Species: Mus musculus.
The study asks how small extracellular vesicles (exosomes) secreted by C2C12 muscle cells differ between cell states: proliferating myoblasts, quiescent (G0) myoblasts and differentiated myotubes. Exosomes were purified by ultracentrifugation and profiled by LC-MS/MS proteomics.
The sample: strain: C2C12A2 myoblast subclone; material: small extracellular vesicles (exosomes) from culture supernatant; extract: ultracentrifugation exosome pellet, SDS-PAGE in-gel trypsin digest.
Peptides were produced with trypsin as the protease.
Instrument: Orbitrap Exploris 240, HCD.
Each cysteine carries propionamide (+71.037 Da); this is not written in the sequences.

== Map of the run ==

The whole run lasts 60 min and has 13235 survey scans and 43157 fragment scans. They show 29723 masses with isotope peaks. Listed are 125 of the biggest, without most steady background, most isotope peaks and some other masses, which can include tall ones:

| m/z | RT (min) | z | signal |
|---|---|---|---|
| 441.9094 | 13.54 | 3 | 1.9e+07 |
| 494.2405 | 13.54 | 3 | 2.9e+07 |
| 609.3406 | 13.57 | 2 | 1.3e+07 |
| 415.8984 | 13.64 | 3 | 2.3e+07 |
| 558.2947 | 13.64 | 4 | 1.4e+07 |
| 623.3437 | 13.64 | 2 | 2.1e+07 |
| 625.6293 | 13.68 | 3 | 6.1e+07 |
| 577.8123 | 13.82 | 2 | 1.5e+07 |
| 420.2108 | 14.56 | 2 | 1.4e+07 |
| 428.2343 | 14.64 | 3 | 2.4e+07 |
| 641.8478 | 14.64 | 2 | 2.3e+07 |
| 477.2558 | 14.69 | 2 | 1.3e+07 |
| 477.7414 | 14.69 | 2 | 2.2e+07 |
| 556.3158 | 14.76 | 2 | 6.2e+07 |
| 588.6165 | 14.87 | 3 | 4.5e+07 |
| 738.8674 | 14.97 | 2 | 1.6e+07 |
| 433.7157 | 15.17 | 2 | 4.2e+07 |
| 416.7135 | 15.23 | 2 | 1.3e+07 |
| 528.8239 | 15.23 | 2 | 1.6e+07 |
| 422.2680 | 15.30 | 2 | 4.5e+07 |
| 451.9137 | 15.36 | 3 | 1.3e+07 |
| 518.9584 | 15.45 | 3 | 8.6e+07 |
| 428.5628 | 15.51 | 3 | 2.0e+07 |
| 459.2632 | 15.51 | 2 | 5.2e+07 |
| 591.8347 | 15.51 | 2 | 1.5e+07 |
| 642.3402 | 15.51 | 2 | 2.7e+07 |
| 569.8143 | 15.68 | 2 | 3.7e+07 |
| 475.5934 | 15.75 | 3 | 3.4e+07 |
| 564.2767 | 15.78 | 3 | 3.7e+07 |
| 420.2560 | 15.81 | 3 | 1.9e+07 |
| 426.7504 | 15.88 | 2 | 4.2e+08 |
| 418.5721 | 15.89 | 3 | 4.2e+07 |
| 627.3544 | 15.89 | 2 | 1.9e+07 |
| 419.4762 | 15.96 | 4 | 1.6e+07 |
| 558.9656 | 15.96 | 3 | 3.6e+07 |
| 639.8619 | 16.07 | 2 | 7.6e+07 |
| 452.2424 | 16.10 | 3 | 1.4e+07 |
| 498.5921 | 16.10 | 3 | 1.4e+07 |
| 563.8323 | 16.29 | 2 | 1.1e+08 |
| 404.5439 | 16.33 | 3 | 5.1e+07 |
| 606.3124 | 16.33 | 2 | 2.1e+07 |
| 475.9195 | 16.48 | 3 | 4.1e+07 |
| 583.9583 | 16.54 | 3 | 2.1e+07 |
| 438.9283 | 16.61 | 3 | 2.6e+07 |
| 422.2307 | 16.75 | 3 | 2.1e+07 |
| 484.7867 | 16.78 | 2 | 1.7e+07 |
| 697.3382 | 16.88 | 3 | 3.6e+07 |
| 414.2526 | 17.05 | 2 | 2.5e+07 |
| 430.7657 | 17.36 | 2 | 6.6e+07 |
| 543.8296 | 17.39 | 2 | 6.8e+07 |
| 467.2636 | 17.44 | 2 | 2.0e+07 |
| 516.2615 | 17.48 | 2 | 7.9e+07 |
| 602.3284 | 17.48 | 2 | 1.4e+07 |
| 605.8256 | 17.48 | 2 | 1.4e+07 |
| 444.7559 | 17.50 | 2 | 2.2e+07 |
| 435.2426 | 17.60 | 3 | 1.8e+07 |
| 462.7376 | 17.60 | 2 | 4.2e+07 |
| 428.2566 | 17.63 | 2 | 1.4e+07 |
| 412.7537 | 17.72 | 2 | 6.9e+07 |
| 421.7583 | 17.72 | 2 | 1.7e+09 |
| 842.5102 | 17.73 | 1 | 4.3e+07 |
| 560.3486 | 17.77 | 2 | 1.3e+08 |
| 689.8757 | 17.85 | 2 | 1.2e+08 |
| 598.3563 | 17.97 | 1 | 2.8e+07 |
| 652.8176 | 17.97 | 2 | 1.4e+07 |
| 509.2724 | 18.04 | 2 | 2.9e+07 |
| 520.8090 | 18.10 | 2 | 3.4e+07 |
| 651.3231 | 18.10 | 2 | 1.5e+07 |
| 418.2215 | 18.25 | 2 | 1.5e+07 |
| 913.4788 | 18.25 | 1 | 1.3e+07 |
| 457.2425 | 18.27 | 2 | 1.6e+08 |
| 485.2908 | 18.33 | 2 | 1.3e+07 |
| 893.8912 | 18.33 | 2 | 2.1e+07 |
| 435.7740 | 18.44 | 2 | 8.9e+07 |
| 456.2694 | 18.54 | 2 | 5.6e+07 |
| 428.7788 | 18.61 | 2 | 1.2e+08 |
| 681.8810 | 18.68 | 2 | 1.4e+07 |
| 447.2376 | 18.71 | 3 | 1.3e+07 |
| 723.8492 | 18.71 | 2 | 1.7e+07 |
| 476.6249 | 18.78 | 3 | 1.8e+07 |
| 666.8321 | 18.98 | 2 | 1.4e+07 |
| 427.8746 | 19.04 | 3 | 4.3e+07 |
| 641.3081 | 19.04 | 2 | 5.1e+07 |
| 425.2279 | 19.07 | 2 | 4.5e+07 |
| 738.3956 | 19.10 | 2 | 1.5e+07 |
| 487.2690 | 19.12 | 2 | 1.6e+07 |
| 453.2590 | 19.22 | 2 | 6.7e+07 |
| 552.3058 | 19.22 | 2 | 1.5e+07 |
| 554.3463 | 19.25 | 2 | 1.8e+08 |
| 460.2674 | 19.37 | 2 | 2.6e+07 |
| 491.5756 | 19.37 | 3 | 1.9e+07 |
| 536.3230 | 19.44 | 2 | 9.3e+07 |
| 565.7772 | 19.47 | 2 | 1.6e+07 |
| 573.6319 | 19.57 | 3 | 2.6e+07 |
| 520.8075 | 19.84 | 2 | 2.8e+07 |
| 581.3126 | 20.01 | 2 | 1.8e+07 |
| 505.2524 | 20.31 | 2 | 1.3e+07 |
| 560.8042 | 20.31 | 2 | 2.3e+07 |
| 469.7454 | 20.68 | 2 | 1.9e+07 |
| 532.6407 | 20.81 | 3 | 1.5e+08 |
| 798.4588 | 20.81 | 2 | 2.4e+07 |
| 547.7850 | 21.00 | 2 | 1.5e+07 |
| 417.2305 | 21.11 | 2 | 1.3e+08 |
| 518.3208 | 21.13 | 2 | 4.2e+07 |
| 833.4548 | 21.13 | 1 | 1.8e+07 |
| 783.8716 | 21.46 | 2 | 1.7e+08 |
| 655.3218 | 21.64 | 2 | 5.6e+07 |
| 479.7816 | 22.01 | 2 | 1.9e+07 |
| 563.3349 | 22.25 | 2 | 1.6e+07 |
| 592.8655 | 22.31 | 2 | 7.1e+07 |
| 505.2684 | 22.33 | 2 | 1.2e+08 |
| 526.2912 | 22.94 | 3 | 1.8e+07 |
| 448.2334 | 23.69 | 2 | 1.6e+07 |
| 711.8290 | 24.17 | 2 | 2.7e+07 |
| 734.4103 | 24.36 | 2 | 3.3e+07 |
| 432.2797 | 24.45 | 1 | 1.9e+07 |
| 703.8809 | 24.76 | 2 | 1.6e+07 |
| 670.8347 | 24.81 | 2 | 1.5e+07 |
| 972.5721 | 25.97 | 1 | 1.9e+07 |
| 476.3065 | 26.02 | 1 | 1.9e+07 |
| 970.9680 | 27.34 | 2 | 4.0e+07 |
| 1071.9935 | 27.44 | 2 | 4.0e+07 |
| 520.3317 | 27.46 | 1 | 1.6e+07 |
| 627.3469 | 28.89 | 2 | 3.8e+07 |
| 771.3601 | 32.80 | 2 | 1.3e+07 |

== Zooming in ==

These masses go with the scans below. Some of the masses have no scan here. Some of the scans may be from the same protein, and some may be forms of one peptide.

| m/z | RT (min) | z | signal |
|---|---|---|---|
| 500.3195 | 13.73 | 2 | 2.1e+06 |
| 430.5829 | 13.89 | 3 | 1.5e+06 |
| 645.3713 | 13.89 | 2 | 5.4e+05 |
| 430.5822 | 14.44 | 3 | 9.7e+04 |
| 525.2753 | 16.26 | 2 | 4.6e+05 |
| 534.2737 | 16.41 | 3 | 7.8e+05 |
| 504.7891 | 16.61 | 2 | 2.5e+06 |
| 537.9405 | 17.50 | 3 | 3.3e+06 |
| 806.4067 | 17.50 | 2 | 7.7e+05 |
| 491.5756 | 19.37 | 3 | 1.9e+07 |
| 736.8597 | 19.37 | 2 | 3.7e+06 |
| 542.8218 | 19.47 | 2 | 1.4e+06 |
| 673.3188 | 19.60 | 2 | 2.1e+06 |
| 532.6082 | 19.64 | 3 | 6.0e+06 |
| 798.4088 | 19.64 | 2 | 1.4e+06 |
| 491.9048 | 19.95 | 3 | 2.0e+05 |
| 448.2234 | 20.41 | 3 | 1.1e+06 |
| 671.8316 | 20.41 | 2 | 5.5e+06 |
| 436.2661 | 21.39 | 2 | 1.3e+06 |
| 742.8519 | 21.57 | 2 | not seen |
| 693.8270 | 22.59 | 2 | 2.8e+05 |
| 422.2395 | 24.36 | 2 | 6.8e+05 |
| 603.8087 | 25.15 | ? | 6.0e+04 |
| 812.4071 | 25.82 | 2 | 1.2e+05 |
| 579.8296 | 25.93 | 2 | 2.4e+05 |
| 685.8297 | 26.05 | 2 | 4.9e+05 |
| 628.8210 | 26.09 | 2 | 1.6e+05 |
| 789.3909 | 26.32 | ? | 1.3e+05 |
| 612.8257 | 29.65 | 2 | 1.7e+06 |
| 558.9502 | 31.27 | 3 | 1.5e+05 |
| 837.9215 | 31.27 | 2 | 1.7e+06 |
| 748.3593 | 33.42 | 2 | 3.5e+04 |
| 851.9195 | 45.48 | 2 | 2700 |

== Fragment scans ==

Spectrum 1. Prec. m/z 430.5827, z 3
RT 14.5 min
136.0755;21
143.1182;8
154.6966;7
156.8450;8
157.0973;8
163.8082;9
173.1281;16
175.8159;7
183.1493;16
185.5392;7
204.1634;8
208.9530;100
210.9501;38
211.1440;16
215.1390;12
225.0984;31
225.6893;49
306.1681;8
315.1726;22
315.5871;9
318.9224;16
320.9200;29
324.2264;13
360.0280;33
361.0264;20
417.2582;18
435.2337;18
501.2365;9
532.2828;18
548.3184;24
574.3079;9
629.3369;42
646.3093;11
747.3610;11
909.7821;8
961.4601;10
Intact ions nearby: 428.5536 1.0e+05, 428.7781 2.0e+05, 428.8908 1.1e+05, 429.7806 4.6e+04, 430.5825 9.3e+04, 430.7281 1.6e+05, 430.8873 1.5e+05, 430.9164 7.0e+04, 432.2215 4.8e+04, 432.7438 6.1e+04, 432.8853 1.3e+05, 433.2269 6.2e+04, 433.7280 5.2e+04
Identified fragments:
ion	m/z
b2	225.0984
y5-H2O^2	306.1681
y5^2	315.1726
internal PLL	324.2264
y3	417.2582
b4	435.2337
y4	532.2828
b5	548.3184
y5	629.3369
Putative IDs:
* SHPLLIPDNRK	99%
Source protein: EH domain-containing protein 1 (Ehd1, Q9WVK4) (or a close relative)

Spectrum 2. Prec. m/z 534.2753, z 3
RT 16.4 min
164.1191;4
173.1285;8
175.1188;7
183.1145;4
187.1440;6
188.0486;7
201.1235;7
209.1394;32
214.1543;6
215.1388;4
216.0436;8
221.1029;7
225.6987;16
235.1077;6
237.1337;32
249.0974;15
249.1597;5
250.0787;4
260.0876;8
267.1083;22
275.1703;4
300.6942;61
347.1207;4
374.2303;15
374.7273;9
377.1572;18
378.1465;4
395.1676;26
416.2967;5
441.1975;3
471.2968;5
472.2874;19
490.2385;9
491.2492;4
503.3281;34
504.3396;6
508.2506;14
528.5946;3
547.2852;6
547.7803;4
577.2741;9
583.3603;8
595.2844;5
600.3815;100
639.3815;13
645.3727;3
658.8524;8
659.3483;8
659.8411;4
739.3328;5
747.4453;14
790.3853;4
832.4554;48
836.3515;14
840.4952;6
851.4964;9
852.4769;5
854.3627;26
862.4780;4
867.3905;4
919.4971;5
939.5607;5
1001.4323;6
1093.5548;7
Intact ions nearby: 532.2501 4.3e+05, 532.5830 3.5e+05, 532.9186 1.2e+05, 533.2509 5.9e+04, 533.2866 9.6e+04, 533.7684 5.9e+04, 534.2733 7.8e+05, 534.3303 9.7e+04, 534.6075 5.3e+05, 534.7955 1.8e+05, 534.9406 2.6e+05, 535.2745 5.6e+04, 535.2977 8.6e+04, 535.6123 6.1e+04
Identified fragments:
ion	m/z
internal IS-CO	173.1285
internal IS-H2O	183.1145
internal IS	201.1235
b2-H2O	249.0974
internal SGD	260.0876
b2	267.1083
y5^2	300.6942
internal SSGD	347.1207
y6^2	374.2303
b3-H2O	377.1572
b3	395.1676
y3	416.2967
b4-H2O	490.2385
y4	503.3281
b4	508.2506
parent-NH3^3	528.5946
y10^2	547.2852
b5-H2O	577.2741
y5-NH3	583.3603
b5	595.2844
y5	600.3815
y12-H2O^2	658.8524
y12-NH3^2	659.3483
b7	739.3328
y6	747.4453
b8-H2O	836.3515
b8	854.3627
y7	862.4780
y8	919.4971
b9	1001.4323
y10	1093.5548
Putative IDs:
* EHQISSGDFPSLRK	99%
Source protein: EH domain-containing protein 1 (Ehd1, Q9WVK4)

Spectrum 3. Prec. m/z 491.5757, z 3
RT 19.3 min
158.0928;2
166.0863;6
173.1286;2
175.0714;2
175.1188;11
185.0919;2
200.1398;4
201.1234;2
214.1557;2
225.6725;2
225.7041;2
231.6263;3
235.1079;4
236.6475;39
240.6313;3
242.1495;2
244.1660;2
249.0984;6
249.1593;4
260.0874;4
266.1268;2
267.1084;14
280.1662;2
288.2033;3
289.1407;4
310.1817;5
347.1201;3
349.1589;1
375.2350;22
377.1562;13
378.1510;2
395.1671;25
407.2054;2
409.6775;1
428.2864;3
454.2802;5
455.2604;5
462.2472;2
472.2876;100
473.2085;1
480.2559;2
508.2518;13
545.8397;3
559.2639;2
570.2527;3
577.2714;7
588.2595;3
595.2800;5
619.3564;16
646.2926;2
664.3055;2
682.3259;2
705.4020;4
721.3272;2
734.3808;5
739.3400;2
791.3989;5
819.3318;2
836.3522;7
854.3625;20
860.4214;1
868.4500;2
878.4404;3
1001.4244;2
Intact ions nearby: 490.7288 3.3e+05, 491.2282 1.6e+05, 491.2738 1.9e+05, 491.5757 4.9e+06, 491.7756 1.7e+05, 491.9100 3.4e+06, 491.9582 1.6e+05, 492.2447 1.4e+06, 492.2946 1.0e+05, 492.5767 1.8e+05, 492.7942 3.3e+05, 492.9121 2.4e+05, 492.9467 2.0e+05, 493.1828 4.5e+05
Compared with scan 2, the neutral mass is about 128.10 Da lighter. The peaks in common include that scan's b2, b3, b4, b5, b7, b8 and b9. Moved by the same mass, divided by the ion's charge: that scan's y3 to 288.2033 (y2 here), y4 to 375.2350 (y3 here), y5 to 472.2876 (y4 here), y5^2 to 236.6475 (y4^2 here), y6 to 619.3564 (y5 here).
Identified fragments:
ion	m/z
y1-NH3	158.0928
internal IS-CO	173.1286
internal SS	175.0714
y1	175.1188
internal PS	185.0919
internal IS	201.1234
internal QI-CO	214.1557
y4^2	236.6475
internal QI	242.1495
b2-H2O	249.0984
internal SGD	260.0874
internal HQ	266.1268
b2	267.1084
y2	288.2033
b5-H2O^2	289.1407
y5^2	310.1817
internal SSGD	347.1201
y3	375.2350
b3-H2O	377.1562
b3	395.1671
y4-H2O	454.2802
y4-NH3	455.2604
y4	472.2876
a4	480.2559
b4	508.2518
b5-H2O	577.2714
b5	595.2800
y5	619.3564
b6-H2O	664.3055
b7-H2O	721.3272
y6	734.3808
b7	739.3400
y7	791.3989
b8-H2O	836.3522
b8	854.3625
y8-H2O	860.4214
y8	878.4404
b9	1001.4244
Putative IDs:
* EHQISSGDFPSLR	99%
Source protein: EH domain-containing protein 1 (Ehd1, Q9WVK4)

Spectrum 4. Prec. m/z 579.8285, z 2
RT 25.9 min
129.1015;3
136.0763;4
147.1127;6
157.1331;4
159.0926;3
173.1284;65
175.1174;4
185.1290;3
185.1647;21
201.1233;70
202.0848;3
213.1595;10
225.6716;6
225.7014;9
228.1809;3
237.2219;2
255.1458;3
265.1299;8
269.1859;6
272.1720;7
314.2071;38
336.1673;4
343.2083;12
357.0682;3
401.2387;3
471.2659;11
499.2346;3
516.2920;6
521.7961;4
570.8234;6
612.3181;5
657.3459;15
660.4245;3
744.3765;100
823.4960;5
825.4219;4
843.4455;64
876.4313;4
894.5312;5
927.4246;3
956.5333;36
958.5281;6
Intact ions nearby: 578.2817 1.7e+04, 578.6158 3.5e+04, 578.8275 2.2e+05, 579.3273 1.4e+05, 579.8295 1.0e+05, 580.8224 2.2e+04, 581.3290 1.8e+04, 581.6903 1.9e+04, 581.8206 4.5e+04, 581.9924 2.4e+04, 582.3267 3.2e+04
Identified fragments:
ion	m/z
y1-H2O	129.1015
Imm-Y	136.0763
y1	147.1127
b2	265.1299
b3	336.1673
b4	499.2346
y9^2	516.2920
parent-H2O^2	570.8234
b5	612.3181
y6	660.4245
y7	823.4960
y8	894.5312
Putative IDs:
* (+27.99)-VHAYIISSLK	40%
Source protein: EH domain-containing protein 1 (Ehd1, Q9WVK4) (or a close relative), if the peptide is right

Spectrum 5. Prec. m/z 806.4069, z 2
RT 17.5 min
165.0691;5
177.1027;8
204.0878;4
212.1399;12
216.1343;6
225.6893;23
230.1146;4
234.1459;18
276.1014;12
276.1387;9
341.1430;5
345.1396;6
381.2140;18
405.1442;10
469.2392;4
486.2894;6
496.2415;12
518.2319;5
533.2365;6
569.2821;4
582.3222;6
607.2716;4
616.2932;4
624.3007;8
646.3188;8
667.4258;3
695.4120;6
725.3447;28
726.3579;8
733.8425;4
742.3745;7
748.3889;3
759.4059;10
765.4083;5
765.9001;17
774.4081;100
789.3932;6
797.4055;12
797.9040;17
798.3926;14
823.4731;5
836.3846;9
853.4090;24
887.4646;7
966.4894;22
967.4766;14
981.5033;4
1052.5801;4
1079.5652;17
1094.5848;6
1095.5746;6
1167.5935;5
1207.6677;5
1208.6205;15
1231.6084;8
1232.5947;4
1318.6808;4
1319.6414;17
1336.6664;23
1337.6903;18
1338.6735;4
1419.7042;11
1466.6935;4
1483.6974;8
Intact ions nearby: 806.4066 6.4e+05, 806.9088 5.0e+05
Identified fragments:
ion	m/z
b2-CH4SO	212.1399
y2-H2O	216.1343
internal QT	230.1146
y2	234.1459
internal M(+15.99)Q	276.1014
b2	276.1387
internal TQD	345.1396
y3	381.2140
internal M(+15.99)QE	405.1442
b4-CH4SO	469.2392
y4	496.2415
b4	533.2365
b5-CH4SO	582.3222
y5-NH3	607.2716
b10^2	616.2932
y5	624.3007
b5	646.3188
b6-CH4SO	695.4120
y6	725.3447
y12-NH3^2	733.8425
b6-NH3	742.3745
b6	759.4059
parent-CH4SO^2	774.4081
parent-H2O^2	797.4055
parent-NH3^2	797.9040
y7-NH3	836.3846
y7	853.4090
b7	887.4646
y8	966.4894
b9-CH4SO	1052.5801
y9	1079.5652
b10-CH4SO	1167.5935
y10	1208.6205
b10	1231.6084
y11-H2O	1318.6808
y11-NH3	1319.6414
y11	1336.6664
y12-CH4SO	1419.7042
y12-NH3	1466.6935
y12	1483.6974
Putative IDs:
* KM(+15.99)QELLQTQDFSK	99%
Source protein: EH domain-containing protein 1 (Ehd1, Q9WVK4)

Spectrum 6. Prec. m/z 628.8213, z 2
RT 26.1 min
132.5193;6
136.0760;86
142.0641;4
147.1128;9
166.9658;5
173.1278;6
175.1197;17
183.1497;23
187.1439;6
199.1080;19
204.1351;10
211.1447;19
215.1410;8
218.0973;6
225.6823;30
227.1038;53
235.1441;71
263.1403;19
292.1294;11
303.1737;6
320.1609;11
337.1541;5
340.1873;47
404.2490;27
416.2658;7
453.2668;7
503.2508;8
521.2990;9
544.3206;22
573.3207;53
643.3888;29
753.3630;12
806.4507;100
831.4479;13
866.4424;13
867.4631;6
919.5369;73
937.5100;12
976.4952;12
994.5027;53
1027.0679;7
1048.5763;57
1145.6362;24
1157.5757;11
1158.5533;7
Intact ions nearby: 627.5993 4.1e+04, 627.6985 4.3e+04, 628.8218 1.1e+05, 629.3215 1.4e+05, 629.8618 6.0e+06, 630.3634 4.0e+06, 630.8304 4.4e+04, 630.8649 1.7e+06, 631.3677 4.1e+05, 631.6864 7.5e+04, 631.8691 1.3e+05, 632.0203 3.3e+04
Identified fragments:
ion	m/z
Imm-Y	136.0760
y1	147.1128
y2	204.1351
a2	235.1441
b2	263.1403
internal YGA	292.1294
b3	320.1609
y4	404.2490
y6	753.3630
y7	866.4424
y9-H2O	976.4952
y9	994.5027
y10	1157.5757
Putative IDs:
* VYGALM(+15.99)W(+15.99)SLGK	90%
Source protein: EH domain-containing protein 1 (Ehd1, Q9WVK4) (or a close relative)

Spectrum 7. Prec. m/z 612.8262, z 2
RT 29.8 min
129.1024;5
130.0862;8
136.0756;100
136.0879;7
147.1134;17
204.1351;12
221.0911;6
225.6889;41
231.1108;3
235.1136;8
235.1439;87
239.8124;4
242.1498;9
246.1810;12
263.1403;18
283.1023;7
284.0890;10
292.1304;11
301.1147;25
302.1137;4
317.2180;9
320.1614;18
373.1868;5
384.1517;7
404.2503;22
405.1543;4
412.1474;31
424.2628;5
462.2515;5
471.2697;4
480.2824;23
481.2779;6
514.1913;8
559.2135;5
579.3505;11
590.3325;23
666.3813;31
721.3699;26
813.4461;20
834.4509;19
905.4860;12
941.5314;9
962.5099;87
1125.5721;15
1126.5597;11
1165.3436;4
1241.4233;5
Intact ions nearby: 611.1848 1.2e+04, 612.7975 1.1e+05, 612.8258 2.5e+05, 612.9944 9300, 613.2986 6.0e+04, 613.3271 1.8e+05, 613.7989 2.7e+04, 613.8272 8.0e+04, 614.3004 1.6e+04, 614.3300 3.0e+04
Relative to scan 6, the neutral mass is about 31.99 Da lighter. The peaks in common include that scan's b2, b3, y1, y2 and y4. Moved by the same mass: that scan's y6 to 721.3699, y7 to 834.4509, y9 to 962.5099, y10 to 1125.5721.
Identified fragments:
ion	m/z
y1-H2O	129.1024
y1-NH3	130.0862
Imm-Y	136.0756
y1	147.1134
y2	204.1351
internal YG	221.0911
a2	235.1439
internal GAL	242.1498
b2	263.1403
internal YGA	292.1304
y3	317.2180
b3	320.1614
b4-H2O	373.1868
y4	404.2503
y5	590.3325
y6	721.3699
y7	834.4509
y8	905.4860
y9	962.5099
y10	1125.5721
Putative IDs:
* VYGALMWSLGK	99%
Source protein: EH domain-containing protein 1 (Ehd1, Q9WVK4) (or a close relative)

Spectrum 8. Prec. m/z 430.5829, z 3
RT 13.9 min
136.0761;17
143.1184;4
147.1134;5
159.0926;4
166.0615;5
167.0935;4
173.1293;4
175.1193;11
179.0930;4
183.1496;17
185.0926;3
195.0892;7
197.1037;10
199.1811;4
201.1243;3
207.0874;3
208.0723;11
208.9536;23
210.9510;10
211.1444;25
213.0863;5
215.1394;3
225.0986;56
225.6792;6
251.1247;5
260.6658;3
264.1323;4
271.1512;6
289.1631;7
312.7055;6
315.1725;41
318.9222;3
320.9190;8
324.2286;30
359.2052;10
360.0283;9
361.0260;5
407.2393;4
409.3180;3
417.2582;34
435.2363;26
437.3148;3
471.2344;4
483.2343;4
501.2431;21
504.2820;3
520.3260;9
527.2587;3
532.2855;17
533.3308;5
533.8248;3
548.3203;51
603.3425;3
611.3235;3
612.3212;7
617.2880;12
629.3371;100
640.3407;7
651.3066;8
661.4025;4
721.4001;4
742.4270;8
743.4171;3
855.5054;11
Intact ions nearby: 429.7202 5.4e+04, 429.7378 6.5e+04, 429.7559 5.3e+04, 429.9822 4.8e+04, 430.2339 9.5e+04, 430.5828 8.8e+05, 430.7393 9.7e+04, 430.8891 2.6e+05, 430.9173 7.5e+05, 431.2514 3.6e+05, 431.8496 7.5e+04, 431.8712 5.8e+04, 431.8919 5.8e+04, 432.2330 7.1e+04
Same precursor as scan 1. Shared peaks include that scan's b2, b4, b5, y3, y4, y5 and y5^2.
Identified fragments:
ion	m/z
y1	147.1134
internal PL-CO	183.1496
internal PD-CO	185.0926
a2	197.1037
b2-H2O	207.0874
internal PL	211.1444
internal PD	213.0863
b2	225.0986
internal NR	271.1512
y5^2	315.1725
internal PLL	324.2286
a4	407.2393
y3	417.2582
b4	435.2363
internal PLLI	437.3148
internal PDNR	483.2343
a5	520.3260
y4	532.2855
y9^2	533.3308
b5	548.3203
y5-H2O	611.3235
y5	629.3371
b6	661.4025
y6	742.4270
y7	855.5054
Putative IDs:
* SHPLLIPDNRK	99%
Source protein: EH domain-containing protein 1 (Ehd1, Q9WVK4) (or a close relative)

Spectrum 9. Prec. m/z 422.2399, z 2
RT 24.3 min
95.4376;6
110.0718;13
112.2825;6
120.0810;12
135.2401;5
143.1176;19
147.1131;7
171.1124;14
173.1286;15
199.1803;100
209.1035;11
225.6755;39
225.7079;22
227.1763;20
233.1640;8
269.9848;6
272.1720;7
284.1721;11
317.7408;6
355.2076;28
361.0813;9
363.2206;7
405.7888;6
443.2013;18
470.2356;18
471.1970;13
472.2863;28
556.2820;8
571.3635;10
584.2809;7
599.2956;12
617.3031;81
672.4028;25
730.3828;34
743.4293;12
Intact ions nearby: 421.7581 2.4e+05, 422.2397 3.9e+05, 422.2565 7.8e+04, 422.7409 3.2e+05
Identified fragments:
ion	m/z
Imm-H	110.0718
Imm-F	120.0810
y1	147.1131
a2	199.1803
internal AH	209.1035
b2	227.1763
y2	284.1721
y3	355.2076
y4	470.2356
internal FDAH	471.1970
y5-H2O	599.2956
y5	617.3031
y6	730.3828
Putative IDs:
* LLFDAHK	99%
Source protein: EH domain-containing protein 1 (Ehd1, Q9WVK4) (or a close relative)

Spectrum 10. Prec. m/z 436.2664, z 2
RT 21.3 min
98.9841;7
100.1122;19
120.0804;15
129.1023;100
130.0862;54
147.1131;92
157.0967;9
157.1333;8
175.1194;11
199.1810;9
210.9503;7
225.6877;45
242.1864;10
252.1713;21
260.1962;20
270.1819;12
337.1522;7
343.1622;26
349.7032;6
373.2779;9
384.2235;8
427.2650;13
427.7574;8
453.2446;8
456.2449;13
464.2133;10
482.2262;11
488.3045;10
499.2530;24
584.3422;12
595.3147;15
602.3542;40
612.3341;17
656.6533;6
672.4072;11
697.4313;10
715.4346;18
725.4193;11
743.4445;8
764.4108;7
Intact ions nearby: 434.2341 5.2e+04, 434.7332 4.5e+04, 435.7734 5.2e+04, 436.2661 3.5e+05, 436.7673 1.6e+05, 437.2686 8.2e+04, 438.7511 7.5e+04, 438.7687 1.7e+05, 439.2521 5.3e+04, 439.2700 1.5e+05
Identified fragments:
ion	m/z
a1	129.1023
y1-NH3	130.0862
y1	147.1131
b1	157.0967
a2	242.1864
b2-H2O	252.1713
y2	260.1962
b2	270.1819
internal LND	343.1622
y6-NH3^2	349.7032
y3	373.2779
b3	384.2235
parent-H2O^2	427.2650
parent-NH3^2	427.7574
internal LNDL	456.2449
b4-NH3	482.2262
y4	488.3045
b4	499.2530
y5-H2O	584.3422
b5-NH3	595.3147
y5	602.3542
b5	612.3341
y6-H2O	697.4313
y6	715.4346
b6	725.4193
Putative IDs:
* (+27.99)-KLNDLIK	90%
Source protein: EH domain-containing protein 1 (Ehd1, Q9WVK4) (or a close relative)

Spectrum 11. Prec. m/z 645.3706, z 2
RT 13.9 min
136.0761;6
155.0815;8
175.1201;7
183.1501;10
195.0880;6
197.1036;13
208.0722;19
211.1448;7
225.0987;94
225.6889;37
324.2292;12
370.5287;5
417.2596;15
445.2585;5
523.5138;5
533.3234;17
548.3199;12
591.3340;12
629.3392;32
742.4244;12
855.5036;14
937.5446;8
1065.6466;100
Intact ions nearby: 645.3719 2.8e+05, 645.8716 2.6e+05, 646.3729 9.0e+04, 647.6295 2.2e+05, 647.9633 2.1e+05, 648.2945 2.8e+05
Same neutral mass as scan 8, at another charge and at about the same time. Recurring here: scan 8's b2, b5, y3, y5, y6, y7 and y9^2.
Identified fragments:
ion	m/z
internal PL-CO	183.1501
a2	197.1036
internal PL	211.1448
b2	225.0987
internal PLL	324.2292
y3	417.2596
y9^2	533.3234
b5	548.3199
y5	629.3392
y6	742.4244
y7	855.5036
y9	1065.6466
Putative IDs:
* SHPLLIPDNRK	99%
Source protein: EH domain-containing protein 1 (Ehd1, Q9WVK4) (or a close relative)

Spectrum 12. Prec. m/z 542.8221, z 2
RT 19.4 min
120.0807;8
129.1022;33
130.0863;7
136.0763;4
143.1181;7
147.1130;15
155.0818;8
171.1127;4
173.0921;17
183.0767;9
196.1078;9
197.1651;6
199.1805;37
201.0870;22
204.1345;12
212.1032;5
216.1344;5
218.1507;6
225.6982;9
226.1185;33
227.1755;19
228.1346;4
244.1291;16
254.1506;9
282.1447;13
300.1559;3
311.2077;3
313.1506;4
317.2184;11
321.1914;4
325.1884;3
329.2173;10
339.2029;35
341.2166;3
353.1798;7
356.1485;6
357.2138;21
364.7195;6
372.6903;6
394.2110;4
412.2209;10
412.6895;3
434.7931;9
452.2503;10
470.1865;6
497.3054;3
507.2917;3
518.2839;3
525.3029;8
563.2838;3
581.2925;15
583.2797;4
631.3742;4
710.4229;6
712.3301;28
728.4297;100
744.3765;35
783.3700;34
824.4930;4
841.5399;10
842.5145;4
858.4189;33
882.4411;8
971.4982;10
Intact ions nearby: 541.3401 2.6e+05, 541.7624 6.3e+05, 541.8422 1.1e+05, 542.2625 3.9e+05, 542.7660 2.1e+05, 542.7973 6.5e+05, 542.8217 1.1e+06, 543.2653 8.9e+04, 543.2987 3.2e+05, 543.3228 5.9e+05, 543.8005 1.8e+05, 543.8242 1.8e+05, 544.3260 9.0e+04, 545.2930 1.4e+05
Identified fragments:
ion	m/z
y1-H2O	129.1022
y1-NH3	130.0863
y1	147.1130
y2	204.1345
a2	216.1344
b2-H2O	226.1185
b2	244.1291
internal PNT	313.1506
y3	317.2184
internal LPN	325.1884
a3	329.2173
b3-H2O	339.2029
b3	357.2138
y7^2	364.7195
internal PNTV	412.2209
internal PNTVL	525.3029
y6	631.3742
y7-H2O	710.4229
y7	728.4297
y8-NH3	824.4930
Putative IDs:
* (+27.99)-SKLPNTVLGK	90%
Source protein: EH domain-containing protein 1 (Ehd1, Q9WVK4)

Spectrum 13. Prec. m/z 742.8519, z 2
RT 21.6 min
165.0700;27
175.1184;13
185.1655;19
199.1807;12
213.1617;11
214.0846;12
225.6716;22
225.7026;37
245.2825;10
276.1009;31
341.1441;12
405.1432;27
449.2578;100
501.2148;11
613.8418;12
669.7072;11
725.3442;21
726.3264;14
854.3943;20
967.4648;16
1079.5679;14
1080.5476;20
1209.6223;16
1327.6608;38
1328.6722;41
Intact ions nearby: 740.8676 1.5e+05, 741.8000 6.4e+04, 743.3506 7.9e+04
Identified fragments:
ion	m/z
b2	276.1009
b3-CH4SO	341.1441
b3	405.1432
y6	725.3442
y7	854.3943
y8	967.4648
y9	1080.5476
y10	1209.6223
Putative IDs:
* M(+15.99)QELLQ(+0.98)TQDFSK	55%
* M(+15.99)QELLQTQ(+0.98)DFSK	30%
Source protein: EH domain-containing protein 1 (Ehd1, Q9WVK4), if the peptide is right

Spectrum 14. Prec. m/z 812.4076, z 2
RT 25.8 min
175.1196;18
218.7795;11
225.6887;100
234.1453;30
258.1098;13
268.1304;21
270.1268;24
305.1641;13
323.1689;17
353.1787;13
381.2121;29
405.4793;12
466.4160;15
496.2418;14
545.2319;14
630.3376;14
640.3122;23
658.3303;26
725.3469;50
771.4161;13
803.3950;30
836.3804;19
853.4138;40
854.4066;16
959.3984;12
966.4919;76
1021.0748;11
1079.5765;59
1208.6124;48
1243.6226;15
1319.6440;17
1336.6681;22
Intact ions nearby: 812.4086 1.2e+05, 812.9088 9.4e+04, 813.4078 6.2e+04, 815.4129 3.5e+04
Compared with scan 5, the neutral mass is about 12.00 Da heavier. Recurring here: scan 5's y3, y4, y6, y7, y8, y9, y10 and y11. Moved by the same mass: scan 5's b4 to 545.2319, b5 to 658.3303, b6 to 771.4161, b10 to 1243.6226.
Identified fragments:
ion	m/z
y2	234.1453
internal QE	258.1098
b2-H2O	270.1268
y3	381.2121
y4	496.2418
b4	545.2319
b5-H2O	640.3122
b5	658.3303
y6	725.3469
b6	771.4161
parent-H2O^2	803.3950
y7-NH3	836.3804
y7	853.4138
y8	966.4919
y9	1079.5765
y10	1208.6124
b10	1243.6226
y11-NH3	1319.6440
y11	1336.6681
Putative IDs:
* (+27.99)-KMQELLQTQDFSK	90%
Source protein: EH domain-containing protein 1 (Ehd1, Q9WVK4)

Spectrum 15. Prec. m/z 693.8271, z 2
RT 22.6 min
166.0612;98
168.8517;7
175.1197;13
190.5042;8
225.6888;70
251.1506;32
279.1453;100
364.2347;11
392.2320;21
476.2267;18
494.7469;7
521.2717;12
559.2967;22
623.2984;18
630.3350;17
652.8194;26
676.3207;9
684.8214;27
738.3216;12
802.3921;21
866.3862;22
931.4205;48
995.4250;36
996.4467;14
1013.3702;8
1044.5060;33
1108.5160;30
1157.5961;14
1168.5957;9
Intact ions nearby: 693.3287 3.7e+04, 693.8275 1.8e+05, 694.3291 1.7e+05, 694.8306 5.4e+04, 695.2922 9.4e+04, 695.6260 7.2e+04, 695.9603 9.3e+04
Identified fragments:
ion	m/z
b1	166.0612
y1	175.1197
a2	251.1506
b2	279.1453
a3	364.2347
b3	392.2320
y4	476.2267
b4	521.2717
y5	623.2984
parent-H2O^2	684.8214
y6	738.3216
y7	866.3862
y8	995.4250
y9	1108.5160
Putative IDs:
* (+27.99)-HLIEQDFP(+15.99)GMR	60%
* (+27.99)-HLIEQDFPGM(+15.99)R	30%
Source protein: EH domain-containing protein 1 (Ehd1, Q9WVK4)

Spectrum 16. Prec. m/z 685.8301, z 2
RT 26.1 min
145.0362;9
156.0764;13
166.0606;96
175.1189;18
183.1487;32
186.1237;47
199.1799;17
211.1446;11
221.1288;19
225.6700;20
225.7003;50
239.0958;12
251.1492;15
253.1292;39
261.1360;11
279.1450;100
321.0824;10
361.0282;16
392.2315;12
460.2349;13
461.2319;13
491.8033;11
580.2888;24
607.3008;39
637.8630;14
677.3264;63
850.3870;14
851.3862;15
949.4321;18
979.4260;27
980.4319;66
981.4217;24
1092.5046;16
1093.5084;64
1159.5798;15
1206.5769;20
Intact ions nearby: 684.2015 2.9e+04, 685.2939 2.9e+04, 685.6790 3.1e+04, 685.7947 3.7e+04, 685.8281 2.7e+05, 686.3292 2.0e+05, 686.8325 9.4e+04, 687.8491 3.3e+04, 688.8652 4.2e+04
Identified fragments:
ion	m/z
b1	166.0606
y1	175.1189
a2	251.1492
b2-H2O	261.1360
b2	279.1450
b3	392.2315
y4	460.2349
y5	607.3008
y7	850.3870
y7 isotope	851.3862
y8	979.4260
y9	1092.5046
Putative IDs:
* (+27.99)-HLIEQDFPGMR	85%
Source protein: EH domain-containing protein 1 (Ehd1, Q9WVK4)

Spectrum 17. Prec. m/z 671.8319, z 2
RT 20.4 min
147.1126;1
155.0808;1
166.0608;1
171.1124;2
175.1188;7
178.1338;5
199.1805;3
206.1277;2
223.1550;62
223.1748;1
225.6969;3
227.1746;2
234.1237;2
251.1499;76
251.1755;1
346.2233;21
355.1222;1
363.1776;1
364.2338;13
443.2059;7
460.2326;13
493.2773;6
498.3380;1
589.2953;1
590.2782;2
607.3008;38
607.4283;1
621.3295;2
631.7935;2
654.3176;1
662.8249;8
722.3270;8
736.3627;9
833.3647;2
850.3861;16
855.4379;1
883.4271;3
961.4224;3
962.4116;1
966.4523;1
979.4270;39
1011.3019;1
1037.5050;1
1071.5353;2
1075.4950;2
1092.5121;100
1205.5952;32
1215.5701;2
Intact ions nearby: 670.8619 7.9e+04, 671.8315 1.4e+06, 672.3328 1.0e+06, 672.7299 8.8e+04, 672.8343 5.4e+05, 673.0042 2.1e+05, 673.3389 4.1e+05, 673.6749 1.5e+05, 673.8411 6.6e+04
Against scan 16, this peptide measures about 28.00 Da lighter. Shared peaks include that scan's y1, y4, y5, y7, y8 and y9. Moved by the same mass: scan 16's b2 to 251.1499, b3 to 364.2338.
Identified fragments:
ion	m/z
internal PG	155.0808
y1	175.1188
internal LI-CO	199.1805
a2	223.1550
internal LI	227.1746
b2	251.1499
b3-H2O	346.2233
y3	363.1776
b3	364.2338
y4-NH3	443.2059
y4	460.2326
b4	493.2773
y5-NH3	590.2782
y5	607.3008
b5	621.3295
parent-H2O^2	662.8249
y6	722.3270
b6	736.3627
y7-NH3	833.3647
y7	850.3861
a7	855.4379
b7	883.4271
y8-H2O	961.4224
y8	979.4270
b9	1037.5050
y9-NH3	1075.4950
y9	1092.5121
y10	1205.5952
Putative IDs:
* HLIEQDFPGMR	99%
Source protein: EH domain-containing protein 1 (Ehd1, Q9WVK4)

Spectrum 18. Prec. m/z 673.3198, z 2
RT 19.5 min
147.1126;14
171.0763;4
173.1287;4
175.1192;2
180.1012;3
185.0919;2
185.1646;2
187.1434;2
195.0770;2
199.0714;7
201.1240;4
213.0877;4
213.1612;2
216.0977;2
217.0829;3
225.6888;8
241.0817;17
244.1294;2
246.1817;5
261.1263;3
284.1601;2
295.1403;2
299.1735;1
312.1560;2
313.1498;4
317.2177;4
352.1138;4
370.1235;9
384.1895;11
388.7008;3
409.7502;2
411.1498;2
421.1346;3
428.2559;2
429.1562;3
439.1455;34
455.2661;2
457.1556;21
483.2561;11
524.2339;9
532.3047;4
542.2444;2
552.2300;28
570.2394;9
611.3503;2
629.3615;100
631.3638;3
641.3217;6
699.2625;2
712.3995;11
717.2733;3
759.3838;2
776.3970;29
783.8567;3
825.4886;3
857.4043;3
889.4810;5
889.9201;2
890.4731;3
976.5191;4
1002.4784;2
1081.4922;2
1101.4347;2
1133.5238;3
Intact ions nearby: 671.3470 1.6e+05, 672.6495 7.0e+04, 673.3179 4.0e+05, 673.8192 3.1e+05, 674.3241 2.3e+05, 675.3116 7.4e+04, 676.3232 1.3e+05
Identified fragments:
ion	m/z
y1	147.1126
internal SL-CO	173.1287
internal PS	185.0919
internal ES-H2O	199.0714
internal SL	201.1240
a2	213.0877
internal SQ	216.0977
internal ES	217.0829
b2	241.0817
y2	246.1817
internal LM(+15.99)	261.1263
internal PSQ-H2O	295.1403
internal QAV	299.1735
internal PSQ	313.1498
y3	317.2177
b3-H2O	352.1138
b3	370.1235
internal PSQA	384.1895
y7^2	388.7008
b4-H2O	439.1455
b4	457.1556
internal PSQAV	483.2561
y5	532.3047
a5	542.2444
b5-H2O	552.2300
b5	570.2394
y6-H2O	611.3503
y6	629.3615
parent-CH4SO^2	641.3217
b6-H2O	699.2625
y7-CH4SO	712.3995
b6	717.2733
y7	776.3970
y8	889.4810
y9	976.5191
Putative IDs:
* (-17.03)-QEESLM(+15.99)PSQAVK	99%
Source protein: EH domain-containing protein 1 (Ehd1, Q9WVK4)

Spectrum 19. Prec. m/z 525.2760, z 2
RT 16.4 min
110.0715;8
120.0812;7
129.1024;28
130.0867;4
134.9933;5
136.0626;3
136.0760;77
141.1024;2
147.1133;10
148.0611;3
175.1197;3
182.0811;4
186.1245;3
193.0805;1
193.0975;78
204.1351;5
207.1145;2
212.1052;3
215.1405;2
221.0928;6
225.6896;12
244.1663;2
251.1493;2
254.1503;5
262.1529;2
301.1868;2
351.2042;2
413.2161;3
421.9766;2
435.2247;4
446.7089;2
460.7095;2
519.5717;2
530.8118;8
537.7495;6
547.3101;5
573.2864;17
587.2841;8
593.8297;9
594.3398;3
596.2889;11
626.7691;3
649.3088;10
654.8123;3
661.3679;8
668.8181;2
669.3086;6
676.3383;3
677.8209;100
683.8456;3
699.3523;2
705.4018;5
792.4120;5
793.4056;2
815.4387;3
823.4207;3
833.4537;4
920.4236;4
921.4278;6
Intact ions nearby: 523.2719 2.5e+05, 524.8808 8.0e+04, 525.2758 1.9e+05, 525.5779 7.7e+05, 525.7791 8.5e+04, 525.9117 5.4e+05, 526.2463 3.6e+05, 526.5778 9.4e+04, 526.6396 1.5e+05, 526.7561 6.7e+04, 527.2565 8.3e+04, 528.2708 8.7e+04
Identified fragments:
ion	m/z
Imm-F	120.0812
y1-H2O	129.1024
y1-NH3	130.0867
y1	147.1133
y2-H2O	186.1245
y2	204.1351
y3	351.2042
y6	661.3679
b6	699.3523
y7	792.4120
Putative IDs:
* KEMPNVFGK	90%
Source protein: EH domain-containing protein 1 (Ehd1, Q9WVK4)

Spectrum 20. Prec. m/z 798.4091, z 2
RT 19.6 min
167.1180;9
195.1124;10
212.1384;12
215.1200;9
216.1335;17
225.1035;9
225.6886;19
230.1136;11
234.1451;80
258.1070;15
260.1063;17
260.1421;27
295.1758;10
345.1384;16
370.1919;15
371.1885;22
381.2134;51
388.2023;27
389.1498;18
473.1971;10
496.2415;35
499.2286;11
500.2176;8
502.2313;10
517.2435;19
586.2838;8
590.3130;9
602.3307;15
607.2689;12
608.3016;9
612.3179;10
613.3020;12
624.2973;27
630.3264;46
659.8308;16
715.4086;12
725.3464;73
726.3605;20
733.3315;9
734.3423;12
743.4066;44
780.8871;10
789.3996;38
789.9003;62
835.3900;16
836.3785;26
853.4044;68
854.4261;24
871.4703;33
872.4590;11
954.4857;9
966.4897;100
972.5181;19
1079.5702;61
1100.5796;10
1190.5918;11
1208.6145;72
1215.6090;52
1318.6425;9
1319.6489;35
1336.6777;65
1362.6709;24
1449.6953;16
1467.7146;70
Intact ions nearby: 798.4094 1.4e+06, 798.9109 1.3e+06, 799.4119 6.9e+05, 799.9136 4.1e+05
Compared with scan 5, the neutral mass is about 16.00 Da lighter. The peaks in common include scan 5's y4, y5, y6, y7, y8, y9, y10 and y11. Shifted by that mass: that scan's b2 to 260.1421, b4 to 517.2435, b5 to 630.3264, b6 to 743.4066, b7 to 871.4703.
Identified fragments:
ion	m/z
y2-H2O	216.1335
internal QT	230.1136
y2	234.1451
internal QE	258.1070
internal MQ	260.1063
b2	260.1421
internal TQD	345.1384
b3-H2O	370.1919
y3	381.2134
b3	388.2023
internal MQE	389.1498
internal QTQD	473.1971
y4	496.2415
b4-H2O	499.2286
b4-NH3	500.2176
internal MQEL	502.2313
b4	517.2435
a5	602.3307
y5-NH3	607.2689
b10^2	608.3016
b5-H2O	612.3179
b5-NH3	613.3020
y5	624.2973
b5	630.3264
y11-H2O^2	659.8308
y6	725.3464
b6	743.4066
parent-H2O^2	789.3996
parent-NH3^2	789.9003
y7-H2O	835.3900
y7-NH3	836.3785
y7	853.4044
b7	871.4703
y8	966.4897
b8	972.5181
y9	1079.5702
b9	1100.5796
y10-H2O	1190.5918
y10	1208.6145
b10	1215.6090
y11-NH3	1319.6489
y11	1336.6777
b11	1362.6709
b12	1449.6953
y12	1467.7146
Putative IDs:
* KMQELLQTQDFSK	99%
Source protein: EH domain-containing protein 1 (Ehd1, Q9WVK4)

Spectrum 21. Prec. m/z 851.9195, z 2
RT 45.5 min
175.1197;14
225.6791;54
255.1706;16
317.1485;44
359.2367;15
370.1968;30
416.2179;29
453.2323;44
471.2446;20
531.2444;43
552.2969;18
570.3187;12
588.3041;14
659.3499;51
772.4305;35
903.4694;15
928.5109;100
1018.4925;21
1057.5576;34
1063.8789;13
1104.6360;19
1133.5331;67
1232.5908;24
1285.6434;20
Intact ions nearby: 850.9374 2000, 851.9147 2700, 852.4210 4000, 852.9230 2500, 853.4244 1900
Identified fragments:
ion	m/z
y1	175.1197
b2	255.1706
y3	359.2367
b3	370.1968
b4-H2O	453.2323
b4	471.2446
b5-H2O	552.2969
b5	570.3187
y5	588.3041
y6	659.3499
y7	772.4305
y8	903.4694
y9	1018.4925
y10	1133.5331
y11	1232.5908
Putative IDs:
* (+27.99)-LLDTVDDMLANDIAR	90%
Source protein: EH domain-containing protein 1 (Ehd1, Q9WVK4)

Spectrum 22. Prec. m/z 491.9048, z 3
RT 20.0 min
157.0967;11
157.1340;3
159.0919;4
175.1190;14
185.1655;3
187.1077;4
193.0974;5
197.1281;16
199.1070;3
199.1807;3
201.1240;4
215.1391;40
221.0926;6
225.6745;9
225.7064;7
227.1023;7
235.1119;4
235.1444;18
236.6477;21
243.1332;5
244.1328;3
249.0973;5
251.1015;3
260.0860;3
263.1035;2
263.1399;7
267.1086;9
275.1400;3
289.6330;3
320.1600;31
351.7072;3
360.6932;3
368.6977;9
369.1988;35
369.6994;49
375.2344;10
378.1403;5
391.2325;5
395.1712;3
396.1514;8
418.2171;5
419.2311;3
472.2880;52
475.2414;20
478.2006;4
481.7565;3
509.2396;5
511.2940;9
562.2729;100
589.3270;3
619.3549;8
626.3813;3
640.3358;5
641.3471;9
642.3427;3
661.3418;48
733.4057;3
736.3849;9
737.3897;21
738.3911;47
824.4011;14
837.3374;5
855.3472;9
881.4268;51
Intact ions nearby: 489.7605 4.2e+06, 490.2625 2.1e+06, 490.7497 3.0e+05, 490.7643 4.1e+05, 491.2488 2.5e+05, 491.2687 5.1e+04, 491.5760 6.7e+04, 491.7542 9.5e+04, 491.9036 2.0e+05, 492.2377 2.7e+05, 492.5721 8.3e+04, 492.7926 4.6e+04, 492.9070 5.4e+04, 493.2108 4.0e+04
Against scan 3, the neutral mass is about 0.99 Da heavier. Shared peaks include that scan's b2, y1, y3, y4, y4^2 and y5. Shifted by that mass: that scan's b3 to 396.1514, b4 to 509.2396, b8 to 855.3472.
Identified fragments:
ion	m/z
y1	175.1190
y4^2	236.6477
b2-H2O	249.0973
b2	267.1086
b5-H2O^2	289.6330
y3	375.2344
b3-H2O	378.1403
b3	396.1514
y4	472.2880
b4	509.2396
y5	619.3549
b8-H2O	837.3374
b8	855.3472
Putative IDs:
* EHQ(+0.98)ISSGDFPSLR	99%
Source protein: EH domain-containing protein 1 (Ehd1, Q9WVK4)

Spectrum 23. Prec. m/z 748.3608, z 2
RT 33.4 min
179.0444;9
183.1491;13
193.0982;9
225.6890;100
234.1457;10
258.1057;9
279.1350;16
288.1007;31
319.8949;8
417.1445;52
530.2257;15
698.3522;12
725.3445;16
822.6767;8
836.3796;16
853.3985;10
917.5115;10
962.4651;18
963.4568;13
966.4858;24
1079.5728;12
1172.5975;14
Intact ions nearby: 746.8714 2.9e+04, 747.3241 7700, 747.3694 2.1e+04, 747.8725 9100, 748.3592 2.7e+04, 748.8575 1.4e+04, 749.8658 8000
Relative to scan 14, this peptide measures about 128.09 Da lighter. Shared peaks include that scan's y2, y6, y7, y8 and y9. Shifted by that mass: that scan's b4 to 417.1445 (b3 here), b5 to 530.2257 (b4 here).
Identified fragments:
ion	m/z
y2	234.1457
internal QE	258.1057
b2	288.1007
b3	417.1445
b4	530.2257
y6	725.3445
y7-NH3	836.3796
y7	853.3985
y8	966.4858
y9	1079.5728
Putative IDs:
* (+27.99)-MQELLQTQDFSK	90%
Source protein: EH domain-containing protein 1 (Ehd1, Q9WVK4)

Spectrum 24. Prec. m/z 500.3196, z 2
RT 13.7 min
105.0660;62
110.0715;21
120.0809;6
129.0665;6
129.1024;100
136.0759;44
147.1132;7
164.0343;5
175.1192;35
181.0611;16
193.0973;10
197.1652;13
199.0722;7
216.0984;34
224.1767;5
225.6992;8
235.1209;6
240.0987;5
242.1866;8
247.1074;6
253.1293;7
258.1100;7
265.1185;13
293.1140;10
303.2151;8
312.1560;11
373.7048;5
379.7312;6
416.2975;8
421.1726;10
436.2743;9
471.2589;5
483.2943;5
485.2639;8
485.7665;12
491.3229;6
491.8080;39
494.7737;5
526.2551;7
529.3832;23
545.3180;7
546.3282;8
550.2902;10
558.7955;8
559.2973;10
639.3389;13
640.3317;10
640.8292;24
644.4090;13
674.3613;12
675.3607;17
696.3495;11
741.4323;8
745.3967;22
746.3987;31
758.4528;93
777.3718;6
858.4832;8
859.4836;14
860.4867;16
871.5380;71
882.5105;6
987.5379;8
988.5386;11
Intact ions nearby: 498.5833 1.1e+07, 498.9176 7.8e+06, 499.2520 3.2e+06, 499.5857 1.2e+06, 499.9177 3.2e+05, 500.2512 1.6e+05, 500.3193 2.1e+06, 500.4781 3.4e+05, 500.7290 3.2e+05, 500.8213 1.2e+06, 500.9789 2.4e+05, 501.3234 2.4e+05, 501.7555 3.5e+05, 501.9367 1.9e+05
Identified fragments:
ion	m/z
y1	175.1192
b2-H2O	224.1767
b2	242.1866
y2	303.2151
y6^2	379.7312
y3	416.2975
y7^2	436.2743
b4	471.2589
parent-NH3^2	491.8080
y4	529.3832
y5	644.4090
y6-NH3	741.4323
y6	758.4528
y7	871.5380
Putative IDs:
* KLNDLIKR	99%
Source protein: EH domain-containing protein 1 (Ehd1, Q9WVK4) (or a close relative)

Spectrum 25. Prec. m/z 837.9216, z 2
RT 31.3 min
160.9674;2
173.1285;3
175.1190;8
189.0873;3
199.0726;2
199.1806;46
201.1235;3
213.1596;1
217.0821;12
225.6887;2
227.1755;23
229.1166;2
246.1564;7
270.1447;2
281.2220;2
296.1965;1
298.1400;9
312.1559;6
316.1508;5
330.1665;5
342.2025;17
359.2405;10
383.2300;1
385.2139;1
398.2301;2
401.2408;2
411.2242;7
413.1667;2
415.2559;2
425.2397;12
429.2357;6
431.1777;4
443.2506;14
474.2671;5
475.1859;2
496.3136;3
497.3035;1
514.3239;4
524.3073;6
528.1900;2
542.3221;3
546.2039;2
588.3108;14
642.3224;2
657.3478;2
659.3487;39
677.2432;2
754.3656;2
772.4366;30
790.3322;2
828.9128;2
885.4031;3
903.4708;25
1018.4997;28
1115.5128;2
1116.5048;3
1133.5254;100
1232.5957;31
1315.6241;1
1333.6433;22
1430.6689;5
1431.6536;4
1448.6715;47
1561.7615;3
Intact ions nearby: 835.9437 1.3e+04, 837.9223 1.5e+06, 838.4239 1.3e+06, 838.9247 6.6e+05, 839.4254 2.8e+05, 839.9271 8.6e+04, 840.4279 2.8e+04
Against scan 21, this peptide measures about 28.00 Da lighter. The peaks in common include that scan's y3, y5, y6, y7, y8, y9, y10 and y11. Shifted by that mass: scan 21's b2 to 227.1755, b3 to 342.2025, b4 to 443.2506, b5 to 542.3221.
Identified fragments:
ion	m/z
internal TV-CO	173.1285
y1	175.1190
internal DT-CO	189.0873
internal DT-H2O	199.0726
a2	199.1806
internal TV	201.1235
internal DT	217.0821
b2	227.1755
internal LD	229.1166
y2	246.1564
internal DTV-H2O	298.1400
internal LDT-H2O	312.1559
internal DTV	316.1508
internal LDT	330.1665
b3	342.2025
y3	359.2405
a4	415.2559
b4-H2O	425.2397
internal LDTV	429.2357
internal DTVD	431.1777
b4	443.2506
y4	474.2671
internal DDML	475.1859
a5	514.3239
b5-H2O	524.3073
b5	542.3221
y5	588.3108
y6-NH3	642.3224
b6	657.3478
y6	659.3487
b7-H2O	754.3656
y7	772.4366
parent-H2O^2	828.9128
b8-H2O	885.4031
y8	903.4708
y9	1018.4997
y10-H2O	1115.5128
y10-NH3	1116.5048
y10	1133.5254
y11	1232.5957
y12-H2O	1315.6241
y12	1333.6433
y13-H2O	1430.6689
y13-NH3	1431.6536
y13	1448.6715
y14	1561.7615
Putative IDs:
* LLDTVDDMLANDIAR	99%
Source protein: EH domain-containing protein 1 (Ehd1, Q9WVK4)

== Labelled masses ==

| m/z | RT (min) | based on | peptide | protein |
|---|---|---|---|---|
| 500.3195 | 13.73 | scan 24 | KLNDLIKR | Ehd1 (or a close relative) |
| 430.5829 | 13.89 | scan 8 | SHPLLIPDNRK | Ehd1 (or a close relative) |
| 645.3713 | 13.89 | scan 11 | SHPLLIPDNRK | Ehd1 (or a close relative) |
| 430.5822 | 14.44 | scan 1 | SHPLLIPDNRK | Ehd1 (or a close relative) |
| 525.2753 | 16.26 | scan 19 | KEMPNVFGK | Ehd1 |
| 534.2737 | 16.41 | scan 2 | EHQISSGDFPSLRK | Ehd1 |
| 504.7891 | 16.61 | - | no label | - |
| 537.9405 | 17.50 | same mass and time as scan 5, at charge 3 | KM(+15.99)QELLQTQDFSK | Ehd1 |
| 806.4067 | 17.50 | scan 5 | KM(+15.99)QELLQTQDFSK | Ehd1 |
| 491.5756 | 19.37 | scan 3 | EHQISSGDFPSLR | Ehd1 |
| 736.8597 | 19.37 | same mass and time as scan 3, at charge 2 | EHQISSGDFPSLR | Ehd1 |
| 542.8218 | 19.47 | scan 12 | (+27.99)-SKLPNTVLGK | Ehd1 |
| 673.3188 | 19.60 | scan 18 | (-17.03)-QEESLM(+15.99)PSQAVK | Ehd1 |
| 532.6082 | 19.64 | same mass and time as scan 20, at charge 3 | KMQELLQTQDFSK | Ehd1 |
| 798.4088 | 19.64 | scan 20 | KMQELLQTQDFSK | Ehd1 |
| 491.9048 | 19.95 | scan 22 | EHQ(+0.98)ISSGDFPSLR | Ehd1 |
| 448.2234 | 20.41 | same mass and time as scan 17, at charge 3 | HLIEQDFPGMR | Ehd1 |
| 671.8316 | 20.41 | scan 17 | HLIEQDFPGMR | Ehd1 |
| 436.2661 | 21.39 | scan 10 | (+27.99)-KLNDLIK | Ehd1 (or a close relative) |
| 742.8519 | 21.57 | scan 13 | M(+15.99)QELLQ(+0.98)TQDFSK (uncertain) | Ehd1, if the peptide is right |
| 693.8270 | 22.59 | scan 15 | (+27.99)-HLIEQDFP(+15.99)GMR (site uncertain) | Ehd1 |
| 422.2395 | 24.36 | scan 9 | LLFDAHK | Ehd1 (or a close relative) |
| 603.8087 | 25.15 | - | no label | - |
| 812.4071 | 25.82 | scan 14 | (+27.99)-KMQELLQTQDFSK | Ehd1 |
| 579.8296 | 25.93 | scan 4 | (+27.99)-VHAYIISSLK (only a guess) | Ehd1 (or a close relative), if the peptide is right |
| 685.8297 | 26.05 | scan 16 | (+27.99)-HLIEQDFPGMR | Ehd1 |
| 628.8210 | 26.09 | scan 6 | VYGALM(+15.99)W(+15.99)SLGK | Ehd1 (or a close relative) |
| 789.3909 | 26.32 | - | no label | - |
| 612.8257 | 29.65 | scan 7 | VYGALMWSLGK | Ehd1 (or a close relative) |
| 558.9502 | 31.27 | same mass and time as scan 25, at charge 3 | LLDTVDDMLANDIAR | Ehd1 |
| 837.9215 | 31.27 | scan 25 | LLDTVDDMLANDIAR | Ehd1 |
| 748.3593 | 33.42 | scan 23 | (+27.99)-MQELLQTQDFSK | Ehd1 |
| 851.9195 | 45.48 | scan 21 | (+27.99)-LLDTVDDMLANDIAR | Ehd1 |

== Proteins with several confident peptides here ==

- Scans 1, 2, 3, 5, 6, 7, 8, 9, 10, 11, 12, 14, 15, 16, 17, 18, 19, 20, 21, 22, 23, 24 and 25: 14 peptides of EH domain-containing protein 1 (Ehd1, Q9WVK4). These scans cover residues 77-87, 187-193, 232-242, 259-269, 293-300, 316-324, 345-370, 378-392, 399-410 and 474-483 of its 534 residues. 5 of the peptides could also come from a close relative. Scans 4 and 13 may belong here too.